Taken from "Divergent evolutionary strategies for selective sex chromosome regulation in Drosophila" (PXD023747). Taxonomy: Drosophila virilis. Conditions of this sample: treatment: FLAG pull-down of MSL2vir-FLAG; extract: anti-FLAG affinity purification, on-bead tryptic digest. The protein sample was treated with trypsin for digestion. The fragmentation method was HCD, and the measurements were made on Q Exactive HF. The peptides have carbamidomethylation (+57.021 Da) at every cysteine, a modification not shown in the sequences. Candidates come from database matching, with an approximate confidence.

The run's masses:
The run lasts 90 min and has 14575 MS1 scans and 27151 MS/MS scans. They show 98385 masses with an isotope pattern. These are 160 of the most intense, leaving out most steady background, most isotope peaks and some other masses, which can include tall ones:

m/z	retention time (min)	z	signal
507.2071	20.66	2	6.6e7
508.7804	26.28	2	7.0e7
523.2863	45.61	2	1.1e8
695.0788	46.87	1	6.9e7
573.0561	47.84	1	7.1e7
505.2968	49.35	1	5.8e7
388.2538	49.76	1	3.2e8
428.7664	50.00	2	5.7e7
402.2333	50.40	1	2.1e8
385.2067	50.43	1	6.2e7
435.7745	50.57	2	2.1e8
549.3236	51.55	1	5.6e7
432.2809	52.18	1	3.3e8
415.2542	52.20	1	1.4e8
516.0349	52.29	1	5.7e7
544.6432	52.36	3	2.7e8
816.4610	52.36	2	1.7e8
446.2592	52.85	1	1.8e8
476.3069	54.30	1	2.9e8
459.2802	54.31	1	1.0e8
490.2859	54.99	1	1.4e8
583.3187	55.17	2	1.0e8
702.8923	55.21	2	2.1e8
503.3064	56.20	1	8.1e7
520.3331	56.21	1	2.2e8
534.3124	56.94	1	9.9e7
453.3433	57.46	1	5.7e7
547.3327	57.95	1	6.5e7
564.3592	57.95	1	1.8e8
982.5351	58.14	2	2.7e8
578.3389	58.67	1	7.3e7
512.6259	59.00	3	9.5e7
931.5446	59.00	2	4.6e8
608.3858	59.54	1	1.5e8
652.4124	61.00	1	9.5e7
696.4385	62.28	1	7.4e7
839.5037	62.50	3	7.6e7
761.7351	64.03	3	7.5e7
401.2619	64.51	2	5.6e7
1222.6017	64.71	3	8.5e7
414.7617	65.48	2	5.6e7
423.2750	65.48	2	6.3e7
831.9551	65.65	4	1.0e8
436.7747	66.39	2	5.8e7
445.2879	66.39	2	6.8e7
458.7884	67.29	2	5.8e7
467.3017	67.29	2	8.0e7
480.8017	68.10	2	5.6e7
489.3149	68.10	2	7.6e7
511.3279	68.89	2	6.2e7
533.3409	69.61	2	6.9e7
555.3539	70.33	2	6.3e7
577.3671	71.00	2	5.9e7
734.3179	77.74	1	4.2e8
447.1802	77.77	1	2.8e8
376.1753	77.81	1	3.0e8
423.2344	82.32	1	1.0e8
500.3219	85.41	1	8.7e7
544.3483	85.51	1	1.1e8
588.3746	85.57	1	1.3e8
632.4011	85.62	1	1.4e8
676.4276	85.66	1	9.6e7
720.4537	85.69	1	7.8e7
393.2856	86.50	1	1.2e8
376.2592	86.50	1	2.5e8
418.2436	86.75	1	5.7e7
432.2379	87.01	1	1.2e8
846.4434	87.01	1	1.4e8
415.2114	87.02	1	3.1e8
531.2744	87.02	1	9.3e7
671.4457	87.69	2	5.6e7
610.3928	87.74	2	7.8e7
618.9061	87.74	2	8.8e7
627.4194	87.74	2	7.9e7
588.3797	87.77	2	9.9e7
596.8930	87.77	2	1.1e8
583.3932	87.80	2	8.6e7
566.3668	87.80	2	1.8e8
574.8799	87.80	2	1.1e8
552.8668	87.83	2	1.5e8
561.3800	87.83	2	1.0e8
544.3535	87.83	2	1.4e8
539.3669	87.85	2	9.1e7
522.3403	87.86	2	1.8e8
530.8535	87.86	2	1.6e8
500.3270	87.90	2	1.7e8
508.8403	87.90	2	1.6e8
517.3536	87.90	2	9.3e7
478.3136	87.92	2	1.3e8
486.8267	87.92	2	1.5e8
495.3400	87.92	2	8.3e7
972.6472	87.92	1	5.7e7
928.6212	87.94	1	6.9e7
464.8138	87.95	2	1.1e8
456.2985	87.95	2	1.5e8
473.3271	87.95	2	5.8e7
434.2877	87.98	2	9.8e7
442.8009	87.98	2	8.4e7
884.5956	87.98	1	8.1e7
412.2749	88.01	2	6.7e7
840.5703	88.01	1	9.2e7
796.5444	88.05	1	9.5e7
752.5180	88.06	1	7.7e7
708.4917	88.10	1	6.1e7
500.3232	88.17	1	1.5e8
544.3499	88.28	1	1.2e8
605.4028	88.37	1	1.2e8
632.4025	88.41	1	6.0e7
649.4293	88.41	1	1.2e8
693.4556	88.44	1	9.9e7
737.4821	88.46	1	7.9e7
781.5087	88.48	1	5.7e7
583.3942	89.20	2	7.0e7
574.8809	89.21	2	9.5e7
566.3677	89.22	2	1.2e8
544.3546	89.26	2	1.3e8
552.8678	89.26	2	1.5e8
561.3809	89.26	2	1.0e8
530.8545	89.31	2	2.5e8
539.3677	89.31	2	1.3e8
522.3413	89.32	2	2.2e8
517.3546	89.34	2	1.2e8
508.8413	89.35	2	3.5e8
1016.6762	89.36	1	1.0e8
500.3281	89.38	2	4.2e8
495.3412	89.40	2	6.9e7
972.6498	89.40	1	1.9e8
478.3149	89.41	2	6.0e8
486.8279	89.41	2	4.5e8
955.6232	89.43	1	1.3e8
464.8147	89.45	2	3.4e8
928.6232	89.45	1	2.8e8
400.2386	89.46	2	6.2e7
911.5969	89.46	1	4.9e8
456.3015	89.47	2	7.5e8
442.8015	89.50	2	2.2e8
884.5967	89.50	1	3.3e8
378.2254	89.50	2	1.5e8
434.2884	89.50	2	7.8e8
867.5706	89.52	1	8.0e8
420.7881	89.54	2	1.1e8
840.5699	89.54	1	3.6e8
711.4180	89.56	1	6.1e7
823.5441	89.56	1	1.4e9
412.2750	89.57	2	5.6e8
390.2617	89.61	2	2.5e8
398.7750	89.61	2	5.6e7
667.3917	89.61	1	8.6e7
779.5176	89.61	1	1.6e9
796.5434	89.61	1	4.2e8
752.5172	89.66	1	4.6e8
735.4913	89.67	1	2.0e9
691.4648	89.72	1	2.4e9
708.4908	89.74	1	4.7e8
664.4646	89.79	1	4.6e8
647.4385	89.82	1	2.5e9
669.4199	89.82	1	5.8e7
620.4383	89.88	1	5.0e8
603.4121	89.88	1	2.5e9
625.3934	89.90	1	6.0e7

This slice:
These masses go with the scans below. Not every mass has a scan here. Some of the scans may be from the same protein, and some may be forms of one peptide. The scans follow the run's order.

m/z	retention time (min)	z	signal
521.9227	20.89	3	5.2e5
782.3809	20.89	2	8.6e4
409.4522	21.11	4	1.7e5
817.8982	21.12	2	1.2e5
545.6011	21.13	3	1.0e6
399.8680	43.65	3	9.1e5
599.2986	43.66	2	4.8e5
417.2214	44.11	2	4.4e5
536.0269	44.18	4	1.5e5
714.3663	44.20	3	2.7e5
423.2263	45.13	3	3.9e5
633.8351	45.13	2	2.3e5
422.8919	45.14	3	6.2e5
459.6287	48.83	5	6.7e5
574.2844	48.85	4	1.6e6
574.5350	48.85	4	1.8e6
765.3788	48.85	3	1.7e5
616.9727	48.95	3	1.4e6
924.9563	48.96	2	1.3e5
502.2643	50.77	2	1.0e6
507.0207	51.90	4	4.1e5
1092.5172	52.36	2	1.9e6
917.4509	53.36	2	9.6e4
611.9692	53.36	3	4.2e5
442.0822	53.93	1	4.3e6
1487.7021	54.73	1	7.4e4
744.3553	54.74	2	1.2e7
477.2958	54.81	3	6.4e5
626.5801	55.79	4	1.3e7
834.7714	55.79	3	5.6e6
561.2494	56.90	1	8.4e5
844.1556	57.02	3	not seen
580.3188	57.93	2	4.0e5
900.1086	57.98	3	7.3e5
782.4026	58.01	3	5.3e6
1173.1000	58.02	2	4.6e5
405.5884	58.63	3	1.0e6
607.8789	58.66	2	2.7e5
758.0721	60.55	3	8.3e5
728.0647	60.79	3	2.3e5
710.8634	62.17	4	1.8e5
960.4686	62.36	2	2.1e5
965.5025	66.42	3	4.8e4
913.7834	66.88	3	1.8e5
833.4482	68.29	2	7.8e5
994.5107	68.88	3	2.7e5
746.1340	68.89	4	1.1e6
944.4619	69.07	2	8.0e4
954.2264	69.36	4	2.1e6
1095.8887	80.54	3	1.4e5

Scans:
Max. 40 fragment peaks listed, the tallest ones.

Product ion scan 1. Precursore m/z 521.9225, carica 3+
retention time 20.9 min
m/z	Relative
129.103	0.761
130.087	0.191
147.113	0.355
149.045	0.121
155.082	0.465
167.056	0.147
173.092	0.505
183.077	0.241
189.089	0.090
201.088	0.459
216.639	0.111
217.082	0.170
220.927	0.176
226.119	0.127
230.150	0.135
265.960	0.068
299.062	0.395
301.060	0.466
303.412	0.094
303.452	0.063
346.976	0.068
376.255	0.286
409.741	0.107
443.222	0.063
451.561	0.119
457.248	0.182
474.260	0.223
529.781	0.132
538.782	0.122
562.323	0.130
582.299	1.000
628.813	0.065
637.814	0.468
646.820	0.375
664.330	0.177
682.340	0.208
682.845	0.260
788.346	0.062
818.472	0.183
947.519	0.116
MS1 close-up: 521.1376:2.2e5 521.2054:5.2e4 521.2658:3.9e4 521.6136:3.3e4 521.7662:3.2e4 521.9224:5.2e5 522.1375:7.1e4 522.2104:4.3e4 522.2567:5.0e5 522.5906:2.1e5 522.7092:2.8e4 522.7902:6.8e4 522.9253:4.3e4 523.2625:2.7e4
Ion assignments: y1-18 = 129.103; y1-17 = 130.087; y1 = 147.113; a2 = 173.092; b2-18 = 183.077; internal ES-28 = 189.089; b2 = 201.088; internal ES = 217.082; internal TK = 230.150; y3 = 376.255; y8^2+ = 409.741; y9^2+ = 474.260; y10-18^2+ = 529.781; y10^2+ = 538.782; y5 = 562.323; y11^2+ = 582.299; y12-18^2+ = 637.814; y12^2+ = 646.820; y13^2+ = 682.340; y13^2+ isotope = 682.845; y8 = 818.472; y9 = 947.519
Top hit: EAAESEEGAKADTKK (99%)
Protein: Large ribosomal subunit protein eL13 (Dvir\GJ17923, B4M9F1)

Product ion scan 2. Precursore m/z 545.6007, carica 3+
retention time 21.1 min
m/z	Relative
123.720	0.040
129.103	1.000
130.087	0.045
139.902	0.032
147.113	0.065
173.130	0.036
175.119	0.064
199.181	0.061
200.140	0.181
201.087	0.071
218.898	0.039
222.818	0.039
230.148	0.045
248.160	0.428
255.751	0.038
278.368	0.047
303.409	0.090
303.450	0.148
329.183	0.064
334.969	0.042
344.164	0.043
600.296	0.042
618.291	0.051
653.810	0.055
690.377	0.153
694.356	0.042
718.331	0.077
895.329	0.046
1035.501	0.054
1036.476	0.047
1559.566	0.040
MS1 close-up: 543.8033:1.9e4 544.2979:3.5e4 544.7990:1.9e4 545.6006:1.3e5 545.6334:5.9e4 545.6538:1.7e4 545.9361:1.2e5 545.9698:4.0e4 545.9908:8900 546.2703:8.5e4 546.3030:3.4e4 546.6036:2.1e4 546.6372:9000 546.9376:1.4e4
Ion assignments: y1-18 = 129.103; y1-17 = 130.087; y1 = 147.113; b2 = 200.140; internal EA = 201.087; y2-18 = 230.148; y2 = 248.160; b3 = 329.183; b7^2+ = 344.164; b6 = 600.296; y12^2+ = 618.291; y13^2+ = 653.810; y7 = 690.377; y14^2+ = 718.331; y10 = 1035.501
Top hit: AKEAAESEEGAKADTK (99%)
Protein: Large ribosomal subunit protein eL13 (Dvir\GJ17923, B4M9F1)

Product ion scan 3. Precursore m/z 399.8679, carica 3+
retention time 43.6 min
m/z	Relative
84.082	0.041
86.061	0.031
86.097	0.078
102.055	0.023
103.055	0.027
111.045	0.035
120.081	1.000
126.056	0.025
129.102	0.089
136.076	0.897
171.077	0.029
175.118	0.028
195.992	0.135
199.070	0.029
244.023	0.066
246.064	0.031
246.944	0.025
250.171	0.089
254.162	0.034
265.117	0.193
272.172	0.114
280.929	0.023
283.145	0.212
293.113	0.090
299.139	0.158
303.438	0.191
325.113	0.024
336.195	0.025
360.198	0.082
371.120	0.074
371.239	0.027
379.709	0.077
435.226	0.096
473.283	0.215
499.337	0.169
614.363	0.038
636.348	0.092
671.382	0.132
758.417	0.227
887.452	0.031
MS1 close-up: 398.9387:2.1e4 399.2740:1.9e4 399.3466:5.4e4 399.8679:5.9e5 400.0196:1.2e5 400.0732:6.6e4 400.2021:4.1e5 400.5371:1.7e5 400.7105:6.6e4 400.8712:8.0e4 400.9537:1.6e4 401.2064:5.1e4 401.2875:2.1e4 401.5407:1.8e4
Ion assignments: K-17 immonium = 84.082; E immonium = 102.055; F immonium = 120.081; y1-18 = 129.102; Y immonium = 136.076; y4^2+ = 250.171; internal PR = 254.162; internal YE-28 = 265.117; a2 = 283.145; internal YE = 293.113; y6^2+ = 336.195; y7^2+ = 379.709; y8-18^2+ = 435.226; y4 = 499.337; y5 = 614.363; y6 = 671.382; y7 = 758.417; y8 = 887.452
Top hit: FYESGDVPRK (99%)
Protein: Nucleolar protein 56 (Dvir\GJ22835, B4LXU2)

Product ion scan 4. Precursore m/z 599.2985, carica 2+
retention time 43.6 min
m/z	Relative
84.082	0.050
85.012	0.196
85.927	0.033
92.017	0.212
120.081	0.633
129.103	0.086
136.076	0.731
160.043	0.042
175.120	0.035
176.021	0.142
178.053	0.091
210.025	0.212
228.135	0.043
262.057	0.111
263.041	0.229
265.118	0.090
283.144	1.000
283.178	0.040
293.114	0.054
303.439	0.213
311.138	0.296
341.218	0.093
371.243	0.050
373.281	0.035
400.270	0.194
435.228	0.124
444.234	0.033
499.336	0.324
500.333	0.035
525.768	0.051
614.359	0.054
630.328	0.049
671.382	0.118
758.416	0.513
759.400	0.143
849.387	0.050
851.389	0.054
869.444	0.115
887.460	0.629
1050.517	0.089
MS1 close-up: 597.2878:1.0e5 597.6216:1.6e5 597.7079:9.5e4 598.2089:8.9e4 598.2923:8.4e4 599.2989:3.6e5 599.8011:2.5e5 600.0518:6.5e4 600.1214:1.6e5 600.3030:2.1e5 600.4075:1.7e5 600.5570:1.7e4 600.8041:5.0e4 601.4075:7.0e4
Same neutral mass as scan 3, at another charge and at about the same time. Recurring here: that scan's y4, y5, y6, y7 and y8.
Ion assignments: K-17 immonium = 84.082; F immonium = 120.081; y1-18 = 129.103; Y immonium = 136.076; internal YE-28 = 265.118; a2 = 283.144; internal YE = 293.114; b2 = 311.138; y3 = 400.270; y8-18^2+ = 435.228; y8^2+ = 444.234; y4 = 499.336; y9^2+ = 525.768; y5 = 614.359; y6 = 671.382; y7 = 758.416; y8-18 = 869.444; y8 = 887.460; y9 = 1050.517
Top hit: FYESGDVPRK (99%)
Protein: Nucleolar protein 56 (Dvir\GJ22835, B4LXU2)

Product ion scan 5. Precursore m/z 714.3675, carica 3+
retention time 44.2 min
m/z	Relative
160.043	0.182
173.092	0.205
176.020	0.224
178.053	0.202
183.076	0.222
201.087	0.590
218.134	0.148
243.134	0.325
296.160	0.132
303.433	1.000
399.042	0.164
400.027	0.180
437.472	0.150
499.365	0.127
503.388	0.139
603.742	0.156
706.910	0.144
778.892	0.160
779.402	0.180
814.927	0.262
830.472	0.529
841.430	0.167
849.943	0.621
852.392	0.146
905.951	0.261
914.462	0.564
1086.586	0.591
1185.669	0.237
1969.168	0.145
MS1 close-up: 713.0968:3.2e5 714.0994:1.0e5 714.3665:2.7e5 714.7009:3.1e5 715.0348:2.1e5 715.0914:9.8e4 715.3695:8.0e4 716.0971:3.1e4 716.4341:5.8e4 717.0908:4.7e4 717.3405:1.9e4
Ion assignments: a2 = 173.092; b2-18 = 183.076; b2 = 201.087; internal IE = 243.134; b3-18 = 296.160; y7 = 830.472; y16-17^2+ = 841.430; y16^2+ = 849.943; y17-17^2+ = 905.951; y17^2+ = 914.462; y10 = 1086.586; y11 = 1185.669
Top hit: EAIEAANQEVANAPQSDKKK (90%)
Protein: Nucleolar protein 56 (Dvir\GJ22835, B4LXU2)

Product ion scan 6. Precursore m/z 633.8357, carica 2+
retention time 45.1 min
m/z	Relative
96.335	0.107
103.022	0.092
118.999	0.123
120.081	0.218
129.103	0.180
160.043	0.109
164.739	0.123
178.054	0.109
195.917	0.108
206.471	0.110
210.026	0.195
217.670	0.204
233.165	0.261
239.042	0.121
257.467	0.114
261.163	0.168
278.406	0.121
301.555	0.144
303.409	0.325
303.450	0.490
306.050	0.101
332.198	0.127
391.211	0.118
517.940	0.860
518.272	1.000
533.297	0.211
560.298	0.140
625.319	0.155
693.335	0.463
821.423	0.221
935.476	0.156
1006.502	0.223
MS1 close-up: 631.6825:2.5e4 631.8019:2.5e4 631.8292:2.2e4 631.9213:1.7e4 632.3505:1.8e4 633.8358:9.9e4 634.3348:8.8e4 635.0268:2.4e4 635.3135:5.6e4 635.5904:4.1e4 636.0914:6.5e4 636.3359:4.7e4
Ion assignments: F immonium = 120.081; a2 = 233.165; b2 = 261.163; b3 = 332.198; y5 = 533.297; y10^2+ = 560.298; precursor-17^2+ = 625.319; y6 = 693.335; y7 = 821.423; y8 = 935.476; y9 = 1006.502
Top hit: FLANKCSIASR (99%)
Protein: Nucleolar protein 56 (Dvir\GJ22835, B4LXU2)

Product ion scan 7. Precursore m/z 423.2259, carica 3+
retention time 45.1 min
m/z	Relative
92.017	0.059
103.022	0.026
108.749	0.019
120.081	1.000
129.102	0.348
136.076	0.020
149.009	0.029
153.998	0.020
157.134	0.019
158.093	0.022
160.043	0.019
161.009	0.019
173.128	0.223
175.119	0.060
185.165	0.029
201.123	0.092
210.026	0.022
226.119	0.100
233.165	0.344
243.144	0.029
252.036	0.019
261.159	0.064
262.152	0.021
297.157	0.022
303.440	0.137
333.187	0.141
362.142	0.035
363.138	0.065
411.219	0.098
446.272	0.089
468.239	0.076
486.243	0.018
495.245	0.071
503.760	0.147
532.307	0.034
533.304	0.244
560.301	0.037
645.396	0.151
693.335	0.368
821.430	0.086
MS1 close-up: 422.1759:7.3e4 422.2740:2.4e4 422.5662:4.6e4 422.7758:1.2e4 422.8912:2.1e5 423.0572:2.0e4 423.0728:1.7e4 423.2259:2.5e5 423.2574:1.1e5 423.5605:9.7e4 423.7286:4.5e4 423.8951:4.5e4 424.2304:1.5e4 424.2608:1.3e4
Ion assignments: F immonium = 120.081; y1-17 = 158.093; internal SI-28 = 173.128; y1 = 175.119; internal SI = 201.123; a2 = 233.165; internal NK = 243.144; b2 = 261.159; y2 = 262.152; y3 = 333.187; y7^2+ = 411.219; y4 = 446.272; y8^2+ = 468.239; y9-17^2+ = 495.245; y9^2+ = 503.760; y5 = 533.304; y10^2+ = 560.301; y6 = 693.335; y7 = 821.430
Top hit: FLANKCSIASR with an M+1 precursor (99%)
Protein: Nucleolar protein 56 (Dvir\GJ22835, B4LXU2)

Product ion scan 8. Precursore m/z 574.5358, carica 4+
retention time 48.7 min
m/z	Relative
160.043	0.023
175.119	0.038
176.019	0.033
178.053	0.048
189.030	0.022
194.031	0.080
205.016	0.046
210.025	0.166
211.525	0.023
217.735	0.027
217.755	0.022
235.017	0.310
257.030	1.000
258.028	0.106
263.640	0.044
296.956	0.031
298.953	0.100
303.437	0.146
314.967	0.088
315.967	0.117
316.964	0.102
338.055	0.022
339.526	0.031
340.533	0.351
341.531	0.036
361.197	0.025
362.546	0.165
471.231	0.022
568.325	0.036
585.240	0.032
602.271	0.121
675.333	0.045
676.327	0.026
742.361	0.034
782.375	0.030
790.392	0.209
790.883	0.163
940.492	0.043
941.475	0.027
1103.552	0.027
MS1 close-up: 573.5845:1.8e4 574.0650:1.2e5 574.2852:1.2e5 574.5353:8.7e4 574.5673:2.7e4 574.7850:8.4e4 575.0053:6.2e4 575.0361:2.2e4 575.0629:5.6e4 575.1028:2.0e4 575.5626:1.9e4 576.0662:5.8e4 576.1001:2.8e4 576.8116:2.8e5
Ion assignments: y1 = 175.119; b5 = 471.231; b6-17 = 585.240; b6 = 602.271; y4 = 675.333; y9-17^2+ = 676.327; y11^2+ = 790.392; y6 = 940.492; y7 = 1103.552
Top hit: GKGNNMIPNQHYHKWWQR with an M+1 precursor (85%)
Protein: Large ribosomal subunit protein eL13 (Dvir\GJ17923, B4M9F1)

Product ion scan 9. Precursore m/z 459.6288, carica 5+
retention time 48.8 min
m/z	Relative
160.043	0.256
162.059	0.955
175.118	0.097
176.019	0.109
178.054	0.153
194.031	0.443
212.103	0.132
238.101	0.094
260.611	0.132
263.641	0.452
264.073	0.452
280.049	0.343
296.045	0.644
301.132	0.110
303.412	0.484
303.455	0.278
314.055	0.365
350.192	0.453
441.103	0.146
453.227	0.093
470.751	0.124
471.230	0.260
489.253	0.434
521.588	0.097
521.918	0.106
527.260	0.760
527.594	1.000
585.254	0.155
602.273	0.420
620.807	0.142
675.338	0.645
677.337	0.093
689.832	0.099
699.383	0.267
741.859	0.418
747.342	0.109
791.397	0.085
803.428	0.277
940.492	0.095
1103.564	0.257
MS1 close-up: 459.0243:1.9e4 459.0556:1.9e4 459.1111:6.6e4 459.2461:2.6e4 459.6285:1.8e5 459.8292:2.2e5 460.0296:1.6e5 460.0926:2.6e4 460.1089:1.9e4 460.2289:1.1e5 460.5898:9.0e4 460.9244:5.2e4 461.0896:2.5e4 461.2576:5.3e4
Ion assignments: y1 = 175.118; b5-18 = 453.227; y6^2+ = 470.751; b5 = 471.230; y3 = 489.253; y11^3+ = 527.260; y11^3+ isotope = 527.594; b6-17 = 585.254; b6 = 602.273; y8^2+ = 620.807; y4 = 675.338; y10^2+ = 741.859; y5 = 803.428; y6 = 940.492; y7 = 1103.564
Top hit: GKGNNMIPNQHYHKWWQR (99%)
Protein: Large ribosomal subunit protein eL13 (Dvir\GJ17923, B4M9F1)

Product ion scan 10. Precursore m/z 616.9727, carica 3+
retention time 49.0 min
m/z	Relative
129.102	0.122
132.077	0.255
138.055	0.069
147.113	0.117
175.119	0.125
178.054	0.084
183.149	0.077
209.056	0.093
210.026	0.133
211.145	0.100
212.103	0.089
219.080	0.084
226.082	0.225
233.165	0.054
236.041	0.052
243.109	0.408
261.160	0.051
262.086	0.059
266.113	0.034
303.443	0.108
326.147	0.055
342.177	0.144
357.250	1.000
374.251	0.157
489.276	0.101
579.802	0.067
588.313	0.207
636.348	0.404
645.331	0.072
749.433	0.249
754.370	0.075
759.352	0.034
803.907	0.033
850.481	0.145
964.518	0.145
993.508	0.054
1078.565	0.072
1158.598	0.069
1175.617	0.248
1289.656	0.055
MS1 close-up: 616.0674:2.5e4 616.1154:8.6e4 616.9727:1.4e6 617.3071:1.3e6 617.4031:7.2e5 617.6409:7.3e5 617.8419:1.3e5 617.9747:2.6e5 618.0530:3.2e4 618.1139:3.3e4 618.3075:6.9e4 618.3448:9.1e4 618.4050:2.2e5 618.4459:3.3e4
Ion assignments: y1 = 175.119; internal NP = 212.103; internal AM[Oxidation] = 219.080; b2-17 = 226.082; internal IF-28 = 233.165; b2 = 243.109; internal IF = 261.160; internal M[Oxidation]N = 262.086; internal NPN = 326.147; b3 = 342.177; y3 = 374.251; y4 = 489.276; y10-17^2+ = 579.802; y10^2+ = 588.313; y5 = 636.348; y11^2+ = 645.331; y6 = 749.433; y13^2+ = 754.370; y14^2+ = 803.907; y7 = 850.481; y8 = 964.518; y9 = 1078.565; y10-17 = 1158.598; y10 = 1175.617; y11 = 1289.656
Top hit: NQVAM[Oxidation]NPNNTIFDAKR (99%)
Protein: Heat shock 70 kDa protein cognate 1 (Dvir\GJ11309, B4LC39)

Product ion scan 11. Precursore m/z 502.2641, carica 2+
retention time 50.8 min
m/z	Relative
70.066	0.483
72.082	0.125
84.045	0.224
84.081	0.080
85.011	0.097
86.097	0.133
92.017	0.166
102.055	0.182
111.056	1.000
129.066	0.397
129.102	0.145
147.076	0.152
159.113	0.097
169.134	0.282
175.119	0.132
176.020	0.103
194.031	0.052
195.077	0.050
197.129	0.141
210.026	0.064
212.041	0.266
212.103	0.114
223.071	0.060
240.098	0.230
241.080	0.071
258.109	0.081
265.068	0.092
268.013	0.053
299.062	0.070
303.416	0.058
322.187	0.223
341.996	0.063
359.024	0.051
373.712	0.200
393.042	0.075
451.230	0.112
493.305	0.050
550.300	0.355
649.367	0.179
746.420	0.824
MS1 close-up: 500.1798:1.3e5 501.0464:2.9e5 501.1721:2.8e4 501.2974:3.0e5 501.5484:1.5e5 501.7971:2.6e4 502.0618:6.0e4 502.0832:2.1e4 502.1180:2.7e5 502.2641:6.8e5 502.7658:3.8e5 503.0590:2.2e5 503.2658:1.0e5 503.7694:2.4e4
Ion assignments: P immonium = 70.066; V immonium = 72.082; E-18 immonium = 84.045; a1 = 102.055; internal PV-28 = 169.134; y1 = 175.119; internal PV = 197.129; b2-18 = 240.098; b2-17 = 241.080; b2 = 258.109; y2 = 322.187; y6^2+ = 373.712; y3 = 451.230; y4 = 550.300; y5 = 649.367; y6 = 746.420
Top hit: EQPVVEFR (99%)
Protein: Large ribosomal subunit protein eL13 (Dvir\GJ17923, B4M9F1)

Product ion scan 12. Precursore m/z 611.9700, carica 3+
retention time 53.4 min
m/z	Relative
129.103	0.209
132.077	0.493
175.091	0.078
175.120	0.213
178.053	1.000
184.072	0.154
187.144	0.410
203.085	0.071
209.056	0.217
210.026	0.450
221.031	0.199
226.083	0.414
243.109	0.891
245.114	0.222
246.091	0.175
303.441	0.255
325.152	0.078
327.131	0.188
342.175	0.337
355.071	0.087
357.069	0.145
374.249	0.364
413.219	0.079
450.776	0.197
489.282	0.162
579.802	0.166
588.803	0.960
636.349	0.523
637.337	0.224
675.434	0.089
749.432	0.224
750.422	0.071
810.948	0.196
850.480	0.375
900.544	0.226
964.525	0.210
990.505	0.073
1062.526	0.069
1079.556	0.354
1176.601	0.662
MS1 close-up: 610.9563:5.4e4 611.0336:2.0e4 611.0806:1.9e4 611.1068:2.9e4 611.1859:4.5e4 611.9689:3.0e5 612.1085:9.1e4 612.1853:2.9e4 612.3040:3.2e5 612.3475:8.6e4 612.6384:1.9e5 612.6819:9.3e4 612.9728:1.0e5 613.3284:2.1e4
Against scan 10, this peptide measures about 15.01 Da lighter. The peaks in common include scan 10's b3, y1, y3, y4, y5, y6, y7 and y8.
Ion assignments: internal AM-28 = 175.091; y1 = 175.120; internal AM = 203.085; b2-17 = 226.083; b2 = 243.109; internal MN = 246.091; b3-17 = 325.152; internal NPN[Deamidated] = 327.131; b3 = 342.175; y3 = 374.249; b4 = 413.219; y4 = 489.282; y10-18^2+ = 579.802; y10^2+ = 588.803; y5 = 636.349; y6 = 749.432; y7 = 850.480; y8 = 964.525; y9-17 = 1062.526; y9 = 1079.556; y10 = 1176.601
Top hit: NQVAMNPN[Deamidated]NTIFDAKR (90%) / NQVAMNPNN[Deamidated]TIFDAKR (10%)
The site of the modification is ambiguous.
Protein: Heat shock 70 kDa protein cognate 1 (Dvir\GJ11309, B4LC39)

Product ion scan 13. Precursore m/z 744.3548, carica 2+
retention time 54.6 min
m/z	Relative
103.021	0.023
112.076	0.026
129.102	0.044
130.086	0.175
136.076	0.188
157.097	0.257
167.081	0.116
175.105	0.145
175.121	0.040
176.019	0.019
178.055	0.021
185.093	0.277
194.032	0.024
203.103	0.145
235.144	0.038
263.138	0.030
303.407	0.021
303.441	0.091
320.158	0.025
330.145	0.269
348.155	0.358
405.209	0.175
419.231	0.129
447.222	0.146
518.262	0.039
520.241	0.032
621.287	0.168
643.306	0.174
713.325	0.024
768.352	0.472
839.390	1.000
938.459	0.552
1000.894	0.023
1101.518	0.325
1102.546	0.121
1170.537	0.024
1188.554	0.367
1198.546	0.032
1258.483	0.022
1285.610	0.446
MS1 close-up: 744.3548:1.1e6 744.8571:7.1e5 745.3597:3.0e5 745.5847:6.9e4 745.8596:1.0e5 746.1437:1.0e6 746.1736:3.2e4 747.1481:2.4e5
Ion assignments: Y immonium = 136.076; a2 = 175.105; y1 = 175.121; b2-18 = 185.093; b2 = 203.103; internal YV-28 = 235.144; internal YV = 263.138; internal AFT = 320.158; internal PSY-18 = 330.145; internal PSY = 348.155; internal VAFT = 419.231; internal PSYV = 447.222; internal PSYVA = 518.262; y4 = 520.241; y5 = 621.287; y11^2+ = 643.306; y6 = 768.352; y7 = 839.390; y8 = 938.459; y9 = 1101.518; y10-18 = 1170.537; y10 = 1188.554; y11 = 1285.610
Top hit: TTPSYVAFTESER (99%)
Protein: Heat shock 70 kDa protein cognate 1 (Dvir\GJ11309, B4LC39)

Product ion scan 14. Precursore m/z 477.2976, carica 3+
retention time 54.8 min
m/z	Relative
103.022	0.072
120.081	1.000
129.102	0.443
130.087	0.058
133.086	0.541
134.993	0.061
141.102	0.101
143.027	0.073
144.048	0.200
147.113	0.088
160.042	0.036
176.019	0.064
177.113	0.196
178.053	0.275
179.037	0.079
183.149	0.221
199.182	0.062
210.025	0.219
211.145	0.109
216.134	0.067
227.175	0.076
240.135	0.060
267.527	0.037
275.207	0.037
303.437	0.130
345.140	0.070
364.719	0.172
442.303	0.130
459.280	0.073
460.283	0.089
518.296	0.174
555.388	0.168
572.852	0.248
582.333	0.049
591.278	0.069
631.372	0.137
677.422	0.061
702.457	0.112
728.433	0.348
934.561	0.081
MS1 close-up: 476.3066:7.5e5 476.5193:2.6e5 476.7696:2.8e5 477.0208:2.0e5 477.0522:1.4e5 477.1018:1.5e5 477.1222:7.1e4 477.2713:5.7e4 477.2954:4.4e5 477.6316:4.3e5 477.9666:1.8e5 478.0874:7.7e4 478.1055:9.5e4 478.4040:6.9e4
Ion assignments: F immonium = 120.081; y1-18 = 129.102; y1-17 = 130.087; y1 = 147.113; b2 = 216.134; y2 = 275.207; y6^2+ = 364.719; b4 = 442.303; y4 = 518.296; b5 = 555.388; y5 = 631.372; b6 = 702.457; y6 = 728.433
Top hit: SKLILFPINEKK (99%)
Protein: Large ribosomal subunit protein eL13 (Dvir\GJ17923, B4M9F1)

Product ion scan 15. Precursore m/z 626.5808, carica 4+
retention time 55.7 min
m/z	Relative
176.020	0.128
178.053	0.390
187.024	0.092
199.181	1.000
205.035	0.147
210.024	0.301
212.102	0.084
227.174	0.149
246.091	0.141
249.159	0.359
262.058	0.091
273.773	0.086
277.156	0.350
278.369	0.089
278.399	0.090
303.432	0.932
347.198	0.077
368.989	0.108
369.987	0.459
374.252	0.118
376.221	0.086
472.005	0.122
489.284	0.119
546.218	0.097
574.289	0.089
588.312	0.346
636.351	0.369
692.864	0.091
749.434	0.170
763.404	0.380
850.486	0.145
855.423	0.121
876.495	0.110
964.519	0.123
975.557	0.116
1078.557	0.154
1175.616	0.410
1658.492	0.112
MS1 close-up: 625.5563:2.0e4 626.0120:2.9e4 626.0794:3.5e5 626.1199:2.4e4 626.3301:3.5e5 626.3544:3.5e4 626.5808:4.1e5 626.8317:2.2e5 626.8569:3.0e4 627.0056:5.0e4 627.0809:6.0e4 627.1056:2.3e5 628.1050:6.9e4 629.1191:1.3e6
Ion assignments: a2 = 199.181; b2 = 227.174; y3 = 374.252; y4 = 489.284; y10^2+ = 588.312; y5 = 636.351; y6 = 749.434; y7 = 850.486; y8 = 964.519; y9 = 1078.557; y10 = 1175.616
Top hit: LIGDAAKNQVAMNPNNTIFDAKR with an M+2 precursor (85%)
Protein: Heat shock 70 kDa protein cognate 1 (Dvir\GJ11309, B4LC39)

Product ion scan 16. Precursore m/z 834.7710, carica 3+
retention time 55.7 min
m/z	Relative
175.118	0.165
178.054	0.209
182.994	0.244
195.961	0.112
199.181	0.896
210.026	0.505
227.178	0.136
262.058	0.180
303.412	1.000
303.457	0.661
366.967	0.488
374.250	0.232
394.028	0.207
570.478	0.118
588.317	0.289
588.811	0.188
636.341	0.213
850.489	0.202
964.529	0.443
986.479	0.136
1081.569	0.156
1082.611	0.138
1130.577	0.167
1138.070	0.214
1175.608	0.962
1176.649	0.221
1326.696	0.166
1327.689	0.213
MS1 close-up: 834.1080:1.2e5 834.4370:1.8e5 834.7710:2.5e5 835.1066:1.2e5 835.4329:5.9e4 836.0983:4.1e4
Ion assignments: y1 = 175.118; a2 = 199.181; b2 = 227.178; y3 = 374.250; y10^2+ = 588.317; y5 = 636.341; y7 = 850.489; y8 = 964.529; y21^2+ = 1138.070; y10 = 1175.608; b13 = 1326.696; b13 isotope = 1327.689
Top hit: LIGDAAKNQVAMNPNNTIFDAKR with an M+1 precursor (85%)
Protein: Heat shock 70 kDa protein cognate 1 (Dvir\GJ11309, B4LC39)

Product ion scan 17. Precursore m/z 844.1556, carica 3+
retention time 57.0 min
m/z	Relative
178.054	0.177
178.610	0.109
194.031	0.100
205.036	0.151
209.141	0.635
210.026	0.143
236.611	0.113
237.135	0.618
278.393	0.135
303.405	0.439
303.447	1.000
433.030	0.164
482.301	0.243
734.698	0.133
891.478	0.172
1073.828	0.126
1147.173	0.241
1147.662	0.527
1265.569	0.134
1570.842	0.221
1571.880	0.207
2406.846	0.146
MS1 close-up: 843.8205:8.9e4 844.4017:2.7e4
Ion assignments: a2 = 209.141; b2 = 237.135; internal PTLAV = 482.301; y22^2+ = 1147.173; y15 = 1570.842
Top hit: HVPTLAVLKPGVVQVTDNDGKLTK with an M+1 precursor (60%)
Protein: ATP synthase F(1) complex subunit delta, mitochondrial (Dvir\GJ19398, B4M1Y1), if the peptide is right

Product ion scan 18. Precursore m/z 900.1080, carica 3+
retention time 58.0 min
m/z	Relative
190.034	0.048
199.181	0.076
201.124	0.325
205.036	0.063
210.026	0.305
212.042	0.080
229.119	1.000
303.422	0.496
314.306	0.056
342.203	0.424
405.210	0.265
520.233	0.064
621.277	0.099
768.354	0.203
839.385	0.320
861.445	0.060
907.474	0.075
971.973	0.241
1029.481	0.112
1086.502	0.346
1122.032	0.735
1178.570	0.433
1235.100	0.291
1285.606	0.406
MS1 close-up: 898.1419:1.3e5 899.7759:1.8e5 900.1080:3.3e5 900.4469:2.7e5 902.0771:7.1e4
Ion assignments: a2 = 201.124; b2 = 229.119; b3 = 342.203; y4 = 520.233; y5 = 621.277; y6 = 768.354; y7 = 839.385; y17^2+ = 971.973; y18^2+ = 1029.481; y19^2+ = 1086.502; y20^2+ = 1122.032; y21^2+ = 1178.570; y22^2+ = 1235.100; y11 = 1285.606
Top hit: VEIIANDQGNRTTPSYVAFTESER with an M+1 precursor (90%)
Protein: Heat shock 70 kDa protein cognate 1 (Dvir\GJ11309, B4LC39)

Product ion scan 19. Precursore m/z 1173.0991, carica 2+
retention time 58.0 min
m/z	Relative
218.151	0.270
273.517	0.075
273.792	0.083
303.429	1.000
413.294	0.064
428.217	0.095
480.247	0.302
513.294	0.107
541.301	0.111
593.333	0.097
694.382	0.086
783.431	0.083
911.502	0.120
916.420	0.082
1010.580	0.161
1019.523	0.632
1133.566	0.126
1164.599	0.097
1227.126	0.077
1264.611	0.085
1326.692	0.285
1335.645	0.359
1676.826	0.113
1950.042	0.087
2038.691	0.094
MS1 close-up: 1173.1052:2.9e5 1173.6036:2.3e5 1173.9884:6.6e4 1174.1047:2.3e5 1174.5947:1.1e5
Ion assignments: y2 = 218.151; y4 = 480.247; b6 = 541.301; y5 = 593.333; y6 = 694.382; b9 = 911.502; y9 = 1019.523; y10 = 1133.566; precursor-17^2+ = 1164.599; y11 = 1264.611; b13 = 1326.692; y12 = 1335.645; y15 = 1676.826
Top hit: LIGDAAKNQVAMNPNNTIFDAK (99%)
Protein: Heat shock 70 kDa protein cognate 1 (Dvir\GJ11309, B4LC39)

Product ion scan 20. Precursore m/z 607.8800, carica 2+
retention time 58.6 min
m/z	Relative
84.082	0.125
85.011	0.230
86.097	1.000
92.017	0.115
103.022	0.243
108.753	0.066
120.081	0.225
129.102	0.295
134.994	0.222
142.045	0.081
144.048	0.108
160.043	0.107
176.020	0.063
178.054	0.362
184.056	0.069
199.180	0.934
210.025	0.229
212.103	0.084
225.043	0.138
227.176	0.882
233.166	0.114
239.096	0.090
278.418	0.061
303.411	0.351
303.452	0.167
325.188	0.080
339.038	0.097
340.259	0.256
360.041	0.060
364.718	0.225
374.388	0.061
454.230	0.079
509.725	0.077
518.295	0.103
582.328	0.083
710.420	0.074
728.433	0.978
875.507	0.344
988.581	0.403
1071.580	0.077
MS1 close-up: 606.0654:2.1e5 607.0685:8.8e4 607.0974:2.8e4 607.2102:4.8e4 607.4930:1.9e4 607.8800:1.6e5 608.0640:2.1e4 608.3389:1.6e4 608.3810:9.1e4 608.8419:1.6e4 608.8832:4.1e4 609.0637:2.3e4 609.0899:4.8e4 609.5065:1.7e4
Compared with scan 14, this peptide measures about 215.13 Da lighter. Recurring here: scan 14's y4, y6 and y6^2+. Shifted by that mass: scan 14's b4 to 227.176 (b2 here), b5 to 340.259 (b3 here).
Ion assignments: K-17 immonium = 84.082; L/I immonium = 86.097; F immonium = 120.081; y1-18 = 129.102; a2 = 199.180; b2 = 227.176; internal PIN = 325.188; b3 = 340.259; y6^2+ = 364.718; internal PINE = 454.230; y4 = 518.295; internal PINEK = 582.328; y6-18 = 710.420; y6 = 728.433; y7 = 875.507; y8 = 988.581
Top hit: LILFPINEKK (90%)
Protein: Large ribosomal subunit protein eL13 (Dvir\GJ17923, B4M9F1)

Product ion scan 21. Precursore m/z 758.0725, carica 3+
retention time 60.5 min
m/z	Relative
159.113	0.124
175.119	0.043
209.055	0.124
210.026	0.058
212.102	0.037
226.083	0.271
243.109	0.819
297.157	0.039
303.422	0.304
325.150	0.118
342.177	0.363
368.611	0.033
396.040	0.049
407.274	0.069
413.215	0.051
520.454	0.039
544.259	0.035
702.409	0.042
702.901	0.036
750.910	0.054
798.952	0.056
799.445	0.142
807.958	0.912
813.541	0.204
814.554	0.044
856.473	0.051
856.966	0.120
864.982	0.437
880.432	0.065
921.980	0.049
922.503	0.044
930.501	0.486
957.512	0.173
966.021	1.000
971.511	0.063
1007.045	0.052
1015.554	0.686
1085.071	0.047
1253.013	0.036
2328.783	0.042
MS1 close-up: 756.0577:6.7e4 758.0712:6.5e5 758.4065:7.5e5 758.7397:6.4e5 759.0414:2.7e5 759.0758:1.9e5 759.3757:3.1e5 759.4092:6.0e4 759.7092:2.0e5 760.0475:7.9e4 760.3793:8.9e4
Compared with scan 10, the neutral mass is about 423.30 Da heavier. Shared peaks include that scan's b2, b3 and y1. Moved by the same mass, divided by the ion's charge: scan 10's y13^2+ to 966.021 (y17^2+ here), y14^2+ to 1015.554 (y18^2+ here).
Ion assignments: y1 = 175.119; internal NP = 212.102; b2-17 = 226.083; b2 = 243.109; b3-17 = 325.150; b3 = 342.177; y7^2+ = 407.274; b4 = 413.215; b5 = 544.259; y12^2+ = 702.409; y13-17^2+ = 750.910; y14-18^2+ = 798.952; y14-17^2+ = 799.445; y14^2+ = 807.958; y7 = 813.541; y15-17^2+ = 856.473; y15^2+ = 864.982; y16-17^2+ = 921.980; y16^2+ = 930.501; y17-17^2+ = 957.512; y17^2+ = 966.021; y18-17^2+ = 1007.045; y18^2+ = 1015.554
Top hit: NQVAMNPNNTIFDAKRLIGR (90%)
Protein: Heat shock 70 kDa protein cognate 1 (Dvir\GJ11309, B4LC39)

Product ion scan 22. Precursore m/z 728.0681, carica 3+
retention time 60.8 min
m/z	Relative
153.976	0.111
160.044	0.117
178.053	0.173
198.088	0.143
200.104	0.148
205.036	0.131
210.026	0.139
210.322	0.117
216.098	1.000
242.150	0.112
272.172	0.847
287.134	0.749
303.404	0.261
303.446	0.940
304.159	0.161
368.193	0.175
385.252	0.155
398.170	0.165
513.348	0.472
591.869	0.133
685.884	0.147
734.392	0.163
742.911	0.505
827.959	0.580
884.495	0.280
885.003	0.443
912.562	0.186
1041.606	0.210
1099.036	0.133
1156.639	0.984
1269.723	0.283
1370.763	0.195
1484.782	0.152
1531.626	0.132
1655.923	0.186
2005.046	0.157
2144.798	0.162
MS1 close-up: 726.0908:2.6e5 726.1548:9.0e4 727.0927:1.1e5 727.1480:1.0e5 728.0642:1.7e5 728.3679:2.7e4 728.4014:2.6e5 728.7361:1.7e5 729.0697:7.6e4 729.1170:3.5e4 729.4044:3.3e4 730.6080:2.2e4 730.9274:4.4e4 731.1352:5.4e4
Ion assignments: b2-18 = 198.088; internal AQ = 200.104; b2 = 216.098; internal QL = 242.150; y2 = 272.172; b3 = 287.134; y3 = 385.252; b4-17 = 398.170; y4 = 513.348; y12^2+ = 685.884; y13-17^2+ = 734.392; y13^2+ = 742.911; y15^2+ = 827.959; y16^2+ = 884.495; y16^2+ isotope = 885.003; y8 = 912.562; y9 = 1041.606; y10 = 1156.639; y11 = 1269.723; y12 = 1370.763
Top hit: TNAQLGLNTIDENATIKIPR (99%)
Protein: Uncharacterized protein, isoform A (Dvir\GJ24276, B4LWK6)

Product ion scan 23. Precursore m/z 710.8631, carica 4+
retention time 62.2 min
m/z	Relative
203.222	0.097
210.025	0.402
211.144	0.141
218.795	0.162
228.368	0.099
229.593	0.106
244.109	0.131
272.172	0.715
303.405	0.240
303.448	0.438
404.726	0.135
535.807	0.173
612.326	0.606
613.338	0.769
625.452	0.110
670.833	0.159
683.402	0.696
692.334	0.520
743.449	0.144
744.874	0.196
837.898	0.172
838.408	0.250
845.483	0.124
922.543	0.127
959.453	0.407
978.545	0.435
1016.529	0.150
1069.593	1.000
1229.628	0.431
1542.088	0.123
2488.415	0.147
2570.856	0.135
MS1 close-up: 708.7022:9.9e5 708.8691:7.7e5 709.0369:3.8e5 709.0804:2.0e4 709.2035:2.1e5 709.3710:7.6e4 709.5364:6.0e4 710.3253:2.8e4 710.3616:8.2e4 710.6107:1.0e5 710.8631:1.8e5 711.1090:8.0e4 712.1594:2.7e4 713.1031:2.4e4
Ion assignments: internal IP = 211.144; internal GW = 244.109; y2 = 272.172; b7^2+ = 404.726; b5 = 612.326; y11-17^2+ = 670.833; y6 = 743.449; y12^2+ = 744.874; y14^2+ = 837.898; y16^2+ = 959.453; b9 = 978.545; y9 = 1069.593; y10 = 1229.628
Top hit: NRIPMVPIGWGEMQCPQTTIKEPR with an M+2 precursor (90%)
Protein: Exosome complex component CSL4 (Dvir\GJ14547, B4LV32)

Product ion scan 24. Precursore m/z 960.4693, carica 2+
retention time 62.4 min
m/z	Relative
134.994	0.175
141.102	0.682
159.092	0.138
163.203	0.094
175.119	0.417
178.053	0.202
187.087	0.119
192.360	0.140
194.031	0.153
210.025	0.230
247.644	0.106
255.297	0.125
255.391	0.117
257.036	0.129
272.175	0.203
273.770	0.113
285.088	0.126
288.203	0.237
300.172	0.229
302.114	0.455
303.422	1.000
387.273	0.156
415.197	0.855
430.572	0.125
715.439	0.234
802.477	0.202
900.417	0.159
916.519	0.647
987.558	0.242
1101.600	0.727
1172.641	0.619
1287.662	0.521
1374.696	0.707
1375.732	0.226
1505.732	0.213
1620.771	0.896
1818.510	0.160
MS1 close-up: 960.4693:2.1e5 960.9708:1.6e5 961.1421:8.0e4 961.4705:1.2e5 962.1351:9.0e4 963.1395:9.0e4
Ion assignments: W immonium = 159.092; y1 = 175.119; a2 = 272.175; y2 = 288.203; b2 = 300.172; internal WD = 302.114; y3 = 387.273; b3 = 415.197; y6 = 715.439; y7 = 802.477; y8 = 916.519; y9 = 987.558; y10 = 1101.600; y11 = 1172.641; y12 = 1287.662; y13 = 1374.696; y14 = 1505.732; y15 = 1620.771
Top hit: IWDMSDANANSSQLVLR (99%)
Protein: F-box-like/WD repeat-containing protein ebi (Dvir\GJ17774, B4LTL0)

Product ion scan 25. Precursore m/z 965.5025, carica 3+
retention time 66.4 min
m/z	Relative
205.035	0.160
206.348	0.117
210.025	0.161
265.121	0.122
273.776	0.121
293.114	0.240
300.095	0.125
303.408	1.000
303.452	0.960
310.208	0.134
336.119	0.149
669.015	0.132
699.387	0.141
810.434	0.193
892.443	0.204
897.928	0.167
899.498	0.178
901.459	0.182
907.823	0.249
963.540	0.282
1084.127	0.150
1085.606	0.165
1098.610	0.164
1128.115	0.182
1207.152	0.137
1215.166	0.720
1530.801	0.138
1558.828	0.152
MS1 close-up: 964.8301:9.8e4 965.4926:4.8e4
Ion assignments: no ion series assigned
Top hit: unidentified

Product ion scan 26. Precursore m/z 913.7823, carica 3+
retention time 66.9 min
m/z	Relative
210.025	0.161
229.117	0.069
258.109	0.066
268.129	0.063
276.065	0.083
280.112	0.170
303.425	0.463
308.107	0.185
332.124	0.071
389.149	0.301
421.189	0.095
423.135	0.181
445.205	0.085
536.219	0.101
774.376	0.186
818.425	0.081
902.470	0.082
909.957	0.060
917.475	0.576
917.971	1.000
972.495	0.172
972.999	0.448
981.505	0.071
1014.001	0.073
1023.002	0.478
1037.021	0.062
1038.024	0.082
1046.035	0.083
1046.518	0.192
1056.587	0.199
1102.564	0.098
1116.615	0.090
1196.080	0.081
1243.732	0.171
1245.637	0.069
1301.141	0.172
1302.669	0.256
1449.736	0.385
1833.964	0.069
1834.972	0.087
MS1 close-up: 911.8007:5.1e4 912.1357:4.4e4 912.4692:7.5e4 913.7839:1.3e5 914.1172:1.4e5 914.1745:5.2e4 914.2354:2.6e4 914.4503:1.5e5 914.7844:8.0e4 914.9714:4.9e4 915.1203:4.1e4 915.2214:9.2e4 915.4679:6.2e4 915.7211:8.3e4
Ion assignments: b2 = 229.117; internal EQ = 258.109; internal DC = 276.065; internal CF-28 = 280.112; internal CF = 308.107; b3 = 389.149; internal CFL = 421.189; internal DCF = 423.135; b4 = 536.219; y6 = 774.376; y14^2+ = 818.425; y7 = 902.470; y16^2+ = 917.475; y16^2+ isotope = 917.971; y17-18^2+ = 972.495; y17-17^2+ = 972.999; y17^2+ = 981.505; y18-18^2+ = 1037.021; y18^2+ = 1046.035; y19^2+ = 1102.564; y9 = 1116.615; y10 = 1245.637; y11 = 1302.669; y12 = 1449.736; y16 = 1833.964; y16 isotope = 1834.972
Top hit: IDCFLEQPTSVFGETLKQQVEDR (99%)
Protein: Nucleolar protein 56 (Dvir\GJ22835, B4LXU2)

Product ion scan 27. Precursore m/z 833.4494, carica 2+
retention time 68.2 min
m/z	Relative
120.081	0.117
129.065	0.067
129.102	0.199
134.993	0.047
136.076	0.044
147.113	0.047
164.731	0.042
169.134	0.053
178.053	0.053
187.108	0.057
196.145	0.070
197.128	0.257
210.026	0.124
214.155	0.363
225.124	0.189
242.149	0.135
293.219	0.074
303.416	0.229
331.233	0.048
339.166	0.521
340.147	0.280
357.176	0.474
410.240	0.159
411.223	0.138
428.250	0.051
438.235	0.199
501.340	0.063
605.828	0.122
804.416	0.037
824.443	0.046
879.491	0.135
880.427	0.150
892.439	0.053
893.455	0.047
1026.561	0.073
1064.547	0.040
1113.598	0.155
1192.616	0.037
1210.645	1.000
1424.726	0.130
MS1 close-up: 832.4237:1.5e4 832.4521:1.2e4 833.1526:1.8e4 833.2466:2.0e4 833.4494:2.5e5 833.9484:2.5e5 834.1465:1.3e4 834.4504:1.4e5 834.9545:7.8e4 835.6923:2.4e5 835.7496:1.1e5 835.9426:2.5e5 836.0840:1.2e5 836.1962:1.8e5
Ion assignments: F immonium = 120.081; y1-18 = 129.102; y1 = 147.113; internal VP-28 = 169.134; internal VP = 197.128; a2 = 214.155; b2-17 = 225.124; b2 = 242.149; y3 = 331.233; b3-18 = 339.166; b3-17 = 340.147; b3 = 357.176; b4-18 = 438.235; y5 = 501.340; y12^2+ = 605.828; precursor-18^2+ = 824.443; y9 = 879.491; y10 = 1026.561; y11 = 1113.598; y12 = 1210.645; y14 = 1424.726
Top hit: QIDVPSFSGSFGILAK (99%)
Protein: ATP synthase F(1) complex subunit delta, mitochondrial (Dvir\GJ19398, B4M1Y1)

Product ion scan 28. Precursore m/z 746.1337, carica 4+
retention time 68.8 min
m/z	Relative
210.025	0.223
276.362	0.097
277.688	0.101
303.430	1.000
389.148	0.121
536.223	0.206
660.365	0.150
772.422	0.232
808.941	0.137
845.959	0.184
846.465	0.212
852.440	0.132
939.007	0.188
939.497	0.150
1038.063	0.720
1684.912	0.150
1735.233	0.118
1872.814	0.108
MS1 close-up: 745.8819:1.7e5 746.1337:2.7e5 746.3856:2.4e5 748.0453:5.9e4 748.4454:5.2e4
Ion assignments: b3 = 389.148; y5 = 660.365; y13^2+ = 772.422; y14^2+ = 845.959; y14^2+ isotope = 846.465; y16^2+ = 939.007; y18^2+ = 1038.063
Top hit: IDCFLEQPTSVFGETLKQQVEDRLK with an M+1 precursor (90%)
Protein: Nucleolar protein 56 (Dvir\GJ22835, B4LXU2)

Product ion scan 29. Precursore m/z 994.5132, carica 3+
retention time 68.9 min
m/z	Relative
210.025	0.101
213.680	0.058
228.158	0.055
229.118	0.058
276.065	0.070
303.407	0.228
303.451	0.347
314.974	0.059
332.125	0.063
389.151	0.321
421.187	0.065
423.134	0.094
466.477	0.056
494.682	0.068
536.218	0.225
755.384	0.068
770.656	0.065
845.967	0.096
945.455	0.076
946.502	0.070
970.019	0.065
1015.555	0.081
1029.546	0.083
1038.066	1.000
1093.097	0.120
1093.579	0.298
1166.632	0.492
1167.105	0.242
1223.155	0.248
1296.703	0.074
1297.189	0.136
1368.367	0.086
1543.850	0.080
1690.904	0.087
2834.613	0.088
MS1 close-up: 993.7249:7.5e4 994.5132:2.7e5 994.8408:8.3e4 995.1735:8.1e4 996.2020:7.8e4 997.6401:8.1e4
Ion assignments: b2 = 229.118; internal DC = 276.065; b3 = 389.151; internal DCF = 423.134; b4 = 536.218; y14^2+ = 845.967; y8 = 1015.555; y18-17^2+ = 1029.546; y18^2+ = 1038.066; y19-18^2+ = 1093.097; y19-17^2+ = 1093.579; y20^2+ = 1166.632; y21^2+ = 1223.155; y22^2+ = 1296.703; y13 = 1543.850; y14 = 1690.904
Top hit: IDCFLEQPTSVFGETLKQQVEDRLK with an M+1 precursor (90%)
Protein: Nucleolar protein 56 (Dvir\GJ22835, B4LXU2)

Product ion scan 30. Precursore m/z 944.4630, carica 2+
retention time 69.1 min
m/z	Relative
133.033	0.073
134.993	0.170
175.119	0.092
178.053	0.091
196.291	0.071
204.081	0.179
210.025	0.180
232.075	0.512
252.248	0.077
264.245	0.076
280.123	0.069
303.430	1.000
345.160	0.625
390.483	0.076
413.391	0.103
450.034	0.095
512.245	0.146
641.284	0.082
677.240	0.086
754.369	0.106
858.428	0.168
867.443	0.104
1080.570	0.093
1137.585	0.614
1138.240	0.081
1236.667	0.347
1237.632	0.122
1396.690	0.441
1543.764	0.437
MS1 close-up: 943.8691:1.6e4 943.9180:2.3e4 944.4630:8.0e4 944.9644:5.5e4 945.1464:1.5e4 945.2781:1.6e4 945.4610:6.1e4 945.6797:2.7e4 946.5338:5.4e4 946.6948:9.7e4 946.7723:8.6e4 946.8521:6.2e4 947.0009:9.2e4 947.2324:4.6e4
Ion assignments: y1 = 175.119; a2 = 204.081; b2 = 232.075; b3 = 345.160; y4 = 512.245; y5 = 641.284; y6 = 754.369; y7 = 867.443; y9 = 1080.570; y10 = 1137.585; y11 = 1236.667; y12 = 1396.690; y13 = 1543.764
Top hit: CAIFCVGNVLLESSYR (99%)
Protein: Exosome complex component CSL4 (Dvir\GJ14547, B4LV32)

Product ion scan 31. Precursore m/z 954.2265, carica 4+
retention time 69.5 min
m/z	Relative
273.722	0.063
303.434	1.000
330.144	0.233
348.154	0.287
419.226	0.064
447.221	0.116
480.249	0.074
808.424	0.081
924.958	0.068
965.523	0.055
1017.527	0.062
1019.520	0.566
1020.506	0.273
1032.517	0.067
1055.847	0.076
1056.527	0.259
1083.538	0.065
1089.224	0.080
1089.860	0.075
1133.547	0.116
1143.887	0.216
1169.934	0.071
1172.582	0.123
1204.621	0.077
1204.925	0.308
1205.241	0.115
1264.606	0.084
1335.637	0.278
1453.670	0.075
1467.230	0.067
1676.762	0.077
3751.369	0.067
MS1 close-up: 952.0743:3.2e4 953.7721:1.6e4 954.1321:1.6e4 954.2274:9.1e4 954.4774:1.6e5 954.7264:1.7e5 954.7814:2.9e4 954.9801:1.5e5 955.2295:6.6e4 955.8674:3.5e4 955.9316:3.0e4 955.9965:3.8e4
Compared with scan 19, the neutral mass is about 1468.69 Da heavier. Recurring here: scan 19's y4, y9, y10, y11 and y12.
Ion assignments: internal NNT = 330.144; internal PSY = 348.154; y4 = 480.249; y7 = 808.424; y9 = 1019.520; y29^3+ = 1055.847; y10 = 1133.547; y33^3+ = 1204.621; y11 = 1264.606; y12 = 1335.637
Top hit: TTPSYVAFTESERLIGDAAKNQVAMNPNNTIFDAK (60%)
Protein: Heat shock 70 kDa protein cognate 1 (Dvir\GJ11309, B4LC39), if the peptide is right

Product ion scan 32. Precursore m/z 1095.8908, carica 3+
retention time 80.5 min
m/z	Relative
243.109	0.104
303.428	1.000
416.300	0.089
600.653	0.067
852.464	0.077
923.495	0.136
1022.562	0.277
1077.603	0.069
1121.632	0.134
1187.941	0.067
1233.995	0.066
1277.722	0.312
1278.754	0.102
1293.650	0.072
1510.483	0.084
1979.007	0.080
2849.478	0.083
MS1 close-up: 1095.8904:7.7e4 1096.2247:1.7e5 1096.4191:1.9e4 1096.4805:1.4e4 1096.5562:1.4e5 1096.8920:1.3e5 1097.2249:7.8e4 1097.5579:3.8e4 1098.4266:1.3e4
Ion assignments: y3 = 416.300; y7 = 852.464; y8 = 923.495; y9 = 1022.562; y10 = 1121.632; y12 = 1277.722
Top hit: VVNQMEQSFMLSTAEAELGVVVAYASDIRK (60%)
Protein: Exosome complex component CSL4 (Dvir\GJ14547, B4LV32), if the peptide is right

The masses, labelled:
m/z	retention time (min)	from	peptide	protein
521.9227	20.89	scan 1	EAAESEEGAKADTKK	Large ribosomal subunit protein eL13 (B4M9F1)
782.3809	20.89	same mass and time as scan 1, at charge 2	EAAESEEGAKADTKK	Large ribosomal subunit protein eL13 (B4M9F1)
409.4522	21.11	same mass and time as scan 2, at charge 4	AKEAAESEEGAKADTK	Large ribosomal subunit protein eL13 (B4M9F1)
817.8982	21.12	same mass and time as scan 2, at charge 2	AKEAAESEEGAKADTK	Large ribosomal subunit protein eL13 (B4M9F1)
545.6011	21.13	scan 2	AKEAAESEEGAKADTK	Large ribosomal subunit protein eL13 (B4M9F1)
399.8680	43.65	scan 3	FYESGDVPRK	Nucleolar protein 56 (B4LXU2)
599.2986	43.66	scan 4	FYESGDVPRK	Nucleolar protein 56 (B4LXU2)
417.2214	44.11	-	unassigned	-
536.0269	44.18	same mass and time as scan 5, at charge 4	EAIEAANQEVANAPQSDKKK	Nucleolar protein 56 (B4LXU2)
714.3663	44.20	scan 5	EAIEAANQEVANAPQSDKKK	Nucleolar protein 56 (B4LXU2)
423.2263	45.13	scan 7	FLANKCSIASR with an M+1 precursor	Nucleolar protein 56 (B4LXU2)
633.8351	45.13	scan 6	FLANKCSIASR	Nucleolar protein 56 (B4LXU2)
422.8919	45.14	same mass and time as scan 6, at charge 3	FLANKCSIASR	Nucleolar protein 56 (B4LXU2)
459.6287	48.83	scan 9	GKGNNMIPNQHYHKWWQR	Large ribosomal subunit protein eL13 (B4M9F1)
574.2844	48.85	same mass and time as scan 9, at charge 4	GKGNNMIPNQHYHKWWQR	Large ribosomal subunit protein eL13 (B4M9F1)
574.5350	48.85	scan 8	GKGNNMIPNQHYHKWWQR with an M+1 precursor	Large ribosomal subunit protein eL13 (B4M9F1)
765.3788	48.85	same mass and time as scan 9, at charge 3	GKGNNMIPNQHYHKWWQR	Large ribosomal subunit protein eL13 (B4M9F1)
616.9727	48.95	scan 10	NQVAM[Oxidation]NPNNTIFDAKR	Heat shock 70 kDa protein cognate 1 (B4LC39)
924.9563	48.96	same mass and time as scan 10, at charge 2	NQVAM[Oxidation]NPNNTIFDAKR	Heat shock 70 kDa protein cognate 1 (B4LC39)
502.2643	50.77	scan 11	EQPVVEFR	Large ribosomal subunit protein eL13 (B4M9F1)
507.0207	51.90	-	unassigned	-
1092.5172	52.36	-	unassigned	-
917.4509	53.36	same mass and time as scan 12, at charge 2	NQVAMNPN[Deamidated]NTIFDAKR (site uncertain)	Heat shock 70 kDa protein cognate 1 (B4LC39)
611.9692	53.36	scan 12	NQVAMNPN[Deamidated]NTIFDAKR (site uncertain)	Heat shock 70 kDa protein cognate 1 (B4LC39)
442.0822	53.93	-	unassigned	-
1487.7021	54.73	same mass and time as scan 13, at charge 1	TTPSYVAFTESER	Heat shock 70 kDa protein cognate 1 (B4LC39)
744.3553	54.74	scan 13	TTPSYVAFTESER	Heat shock 70 kDa protein cognate 1 (B4LC39)
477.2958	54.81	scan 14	SKLILFPINEKK	Large ribosomal subunit protein eL13 (B4M9F1)
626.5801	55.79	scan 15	LIGDAAKNQVAMNPNNTIFDAKR with an M+2 precursor	Heat shock 70 kDa protein cognate 1 (B4LC39)
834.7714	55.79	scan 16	LIGDAAKNQVAMNPNNTIFDAKR with an M+1 precursor	Heat shock 70 kDa protein cognate 1 (B4LC39)
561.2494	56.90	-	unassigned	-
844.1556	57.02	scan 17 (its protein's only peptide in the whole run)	HVPTLAVLKPGVVQVTDNDGKLTK with an M+1 precursor (uncertain)	ATP synthase F(1) complex subunit delta, mitochondrial (B4M1Y1), if the peptide is right (rests on one peptide)
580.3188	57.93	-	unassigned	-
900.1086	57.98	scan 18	VEIIANDQGNRTTPSYVAFTESER with an M+1 precursor	Heat shock 70 kDa protein cognate 1 (B4LC39)
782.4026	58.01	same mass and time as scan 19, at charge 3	LIGDAAKNQVAMNPNNTIFDAK	Heat shock 70 kDa protein cognate 1 (B4LC39)
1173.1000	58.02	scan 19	LIGDAAKNQVAMNPNNTIFDAK	Heat shock 70 kDa protein cognate 1 (B4LC39)
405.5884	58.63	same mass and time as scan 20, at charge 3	LILFPINEKK	Large ribosomal subunit protein eL13 (B4M9F1)
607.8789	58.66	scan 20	LILFPINEKK	Large ribosomal subunit protein eL13 (B4M9F1)
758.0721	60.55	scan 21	NQVAMNPNNTIFDAKRLIGR	Heat shock 70 kDa protein cognate 1 (B4LC39)
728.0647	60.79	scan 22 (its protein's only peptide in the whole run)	TNAQLGLNTIDENATIKIPR	Uncharacterized protein, isoform A (B4LWK6) (rests on one peptide)
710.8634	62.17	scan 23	NRIPMVPIGWGEMQCPQTTIKEPR with an M+2 precursor	Exosome complex component CSL4 (B4LV32)
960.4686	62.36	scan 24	IWDMSDANANSSQLVLR	F-box-like/WD repeat-containing protein ebi (B4LTL0)
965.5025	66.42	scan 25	unassigned	-
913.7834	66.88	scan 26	IDCFLEQPTSVFGETLKQQVEDR	Nucleolar protein 56 (B4LXU2)
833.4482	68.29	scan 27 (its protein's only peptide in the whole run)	QIDVPSFSGSFGILAK	ATP synthase F(1) complex subunit delta, mitochondrial (B4M1Y1) (rests on one peptide)
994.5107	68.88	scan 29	IDCFLEQPTSVFGETLKQQVEDRLK with an M+1 precursor	Nucleolar protein 56 (B4LXU2)
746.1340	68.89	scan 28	IDCFLEQPTSVFGETLKQQVEDRLK with an M+1 precursor	Nucleolar protein 56 (B4LXU2)
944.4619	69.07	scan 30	CAIFCVGNVLLESSYR	Exosome complex component CSL4 (B4LV32)
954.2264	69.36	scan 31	TTPSYVAFTESERLIGDAAKNQVAMNPNNTIFDAK (uncertain)	Heat shock 70 kDa protein cognate 1 (B4LC39), if the peptide is right
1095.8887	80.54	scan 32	VVNQMEQSFMLSTAEAELGVVVAYASDIRK (uncertain)	Exosome complex component CSL4 (B4LV32), if the peptide is right

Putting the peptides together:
- Scans 1, 2, 8, 9, 11, 14 and 20: 6 peptides of Large ribosomal subunit protein eL13 (Dvir\GJ17923, B4M9F1). These scans cover residues 2-19, 121-132, 159-166 and 198-214 of its 217 residues.
- Scans 3, 4, 5, 6, 7, 26, 28 and 29: 5 peptides of Nucleolar protein 56 (Dvir\GJ22835, B4LXU2). These scans cover residues 372-417 and 424-443 of its 498 residues.
- Scans 10, 12, 13, 15, 16, 18, 19 and 21: 6 peptides of Heat shock 70 kDa protein cognate 1 (Dvir\GJ11309, B4LC39). These scans cover residues 26-76 of its 639 residues. Scan 31 may belong here too.
- Scans 23 and 30: 2 peptides of Exosome complex component CSL4 (Dvir\GJ14547, B4LV32). These scans cover residues 99-114 and 176-199 of its 214 residues. Scan 32 may belong here too.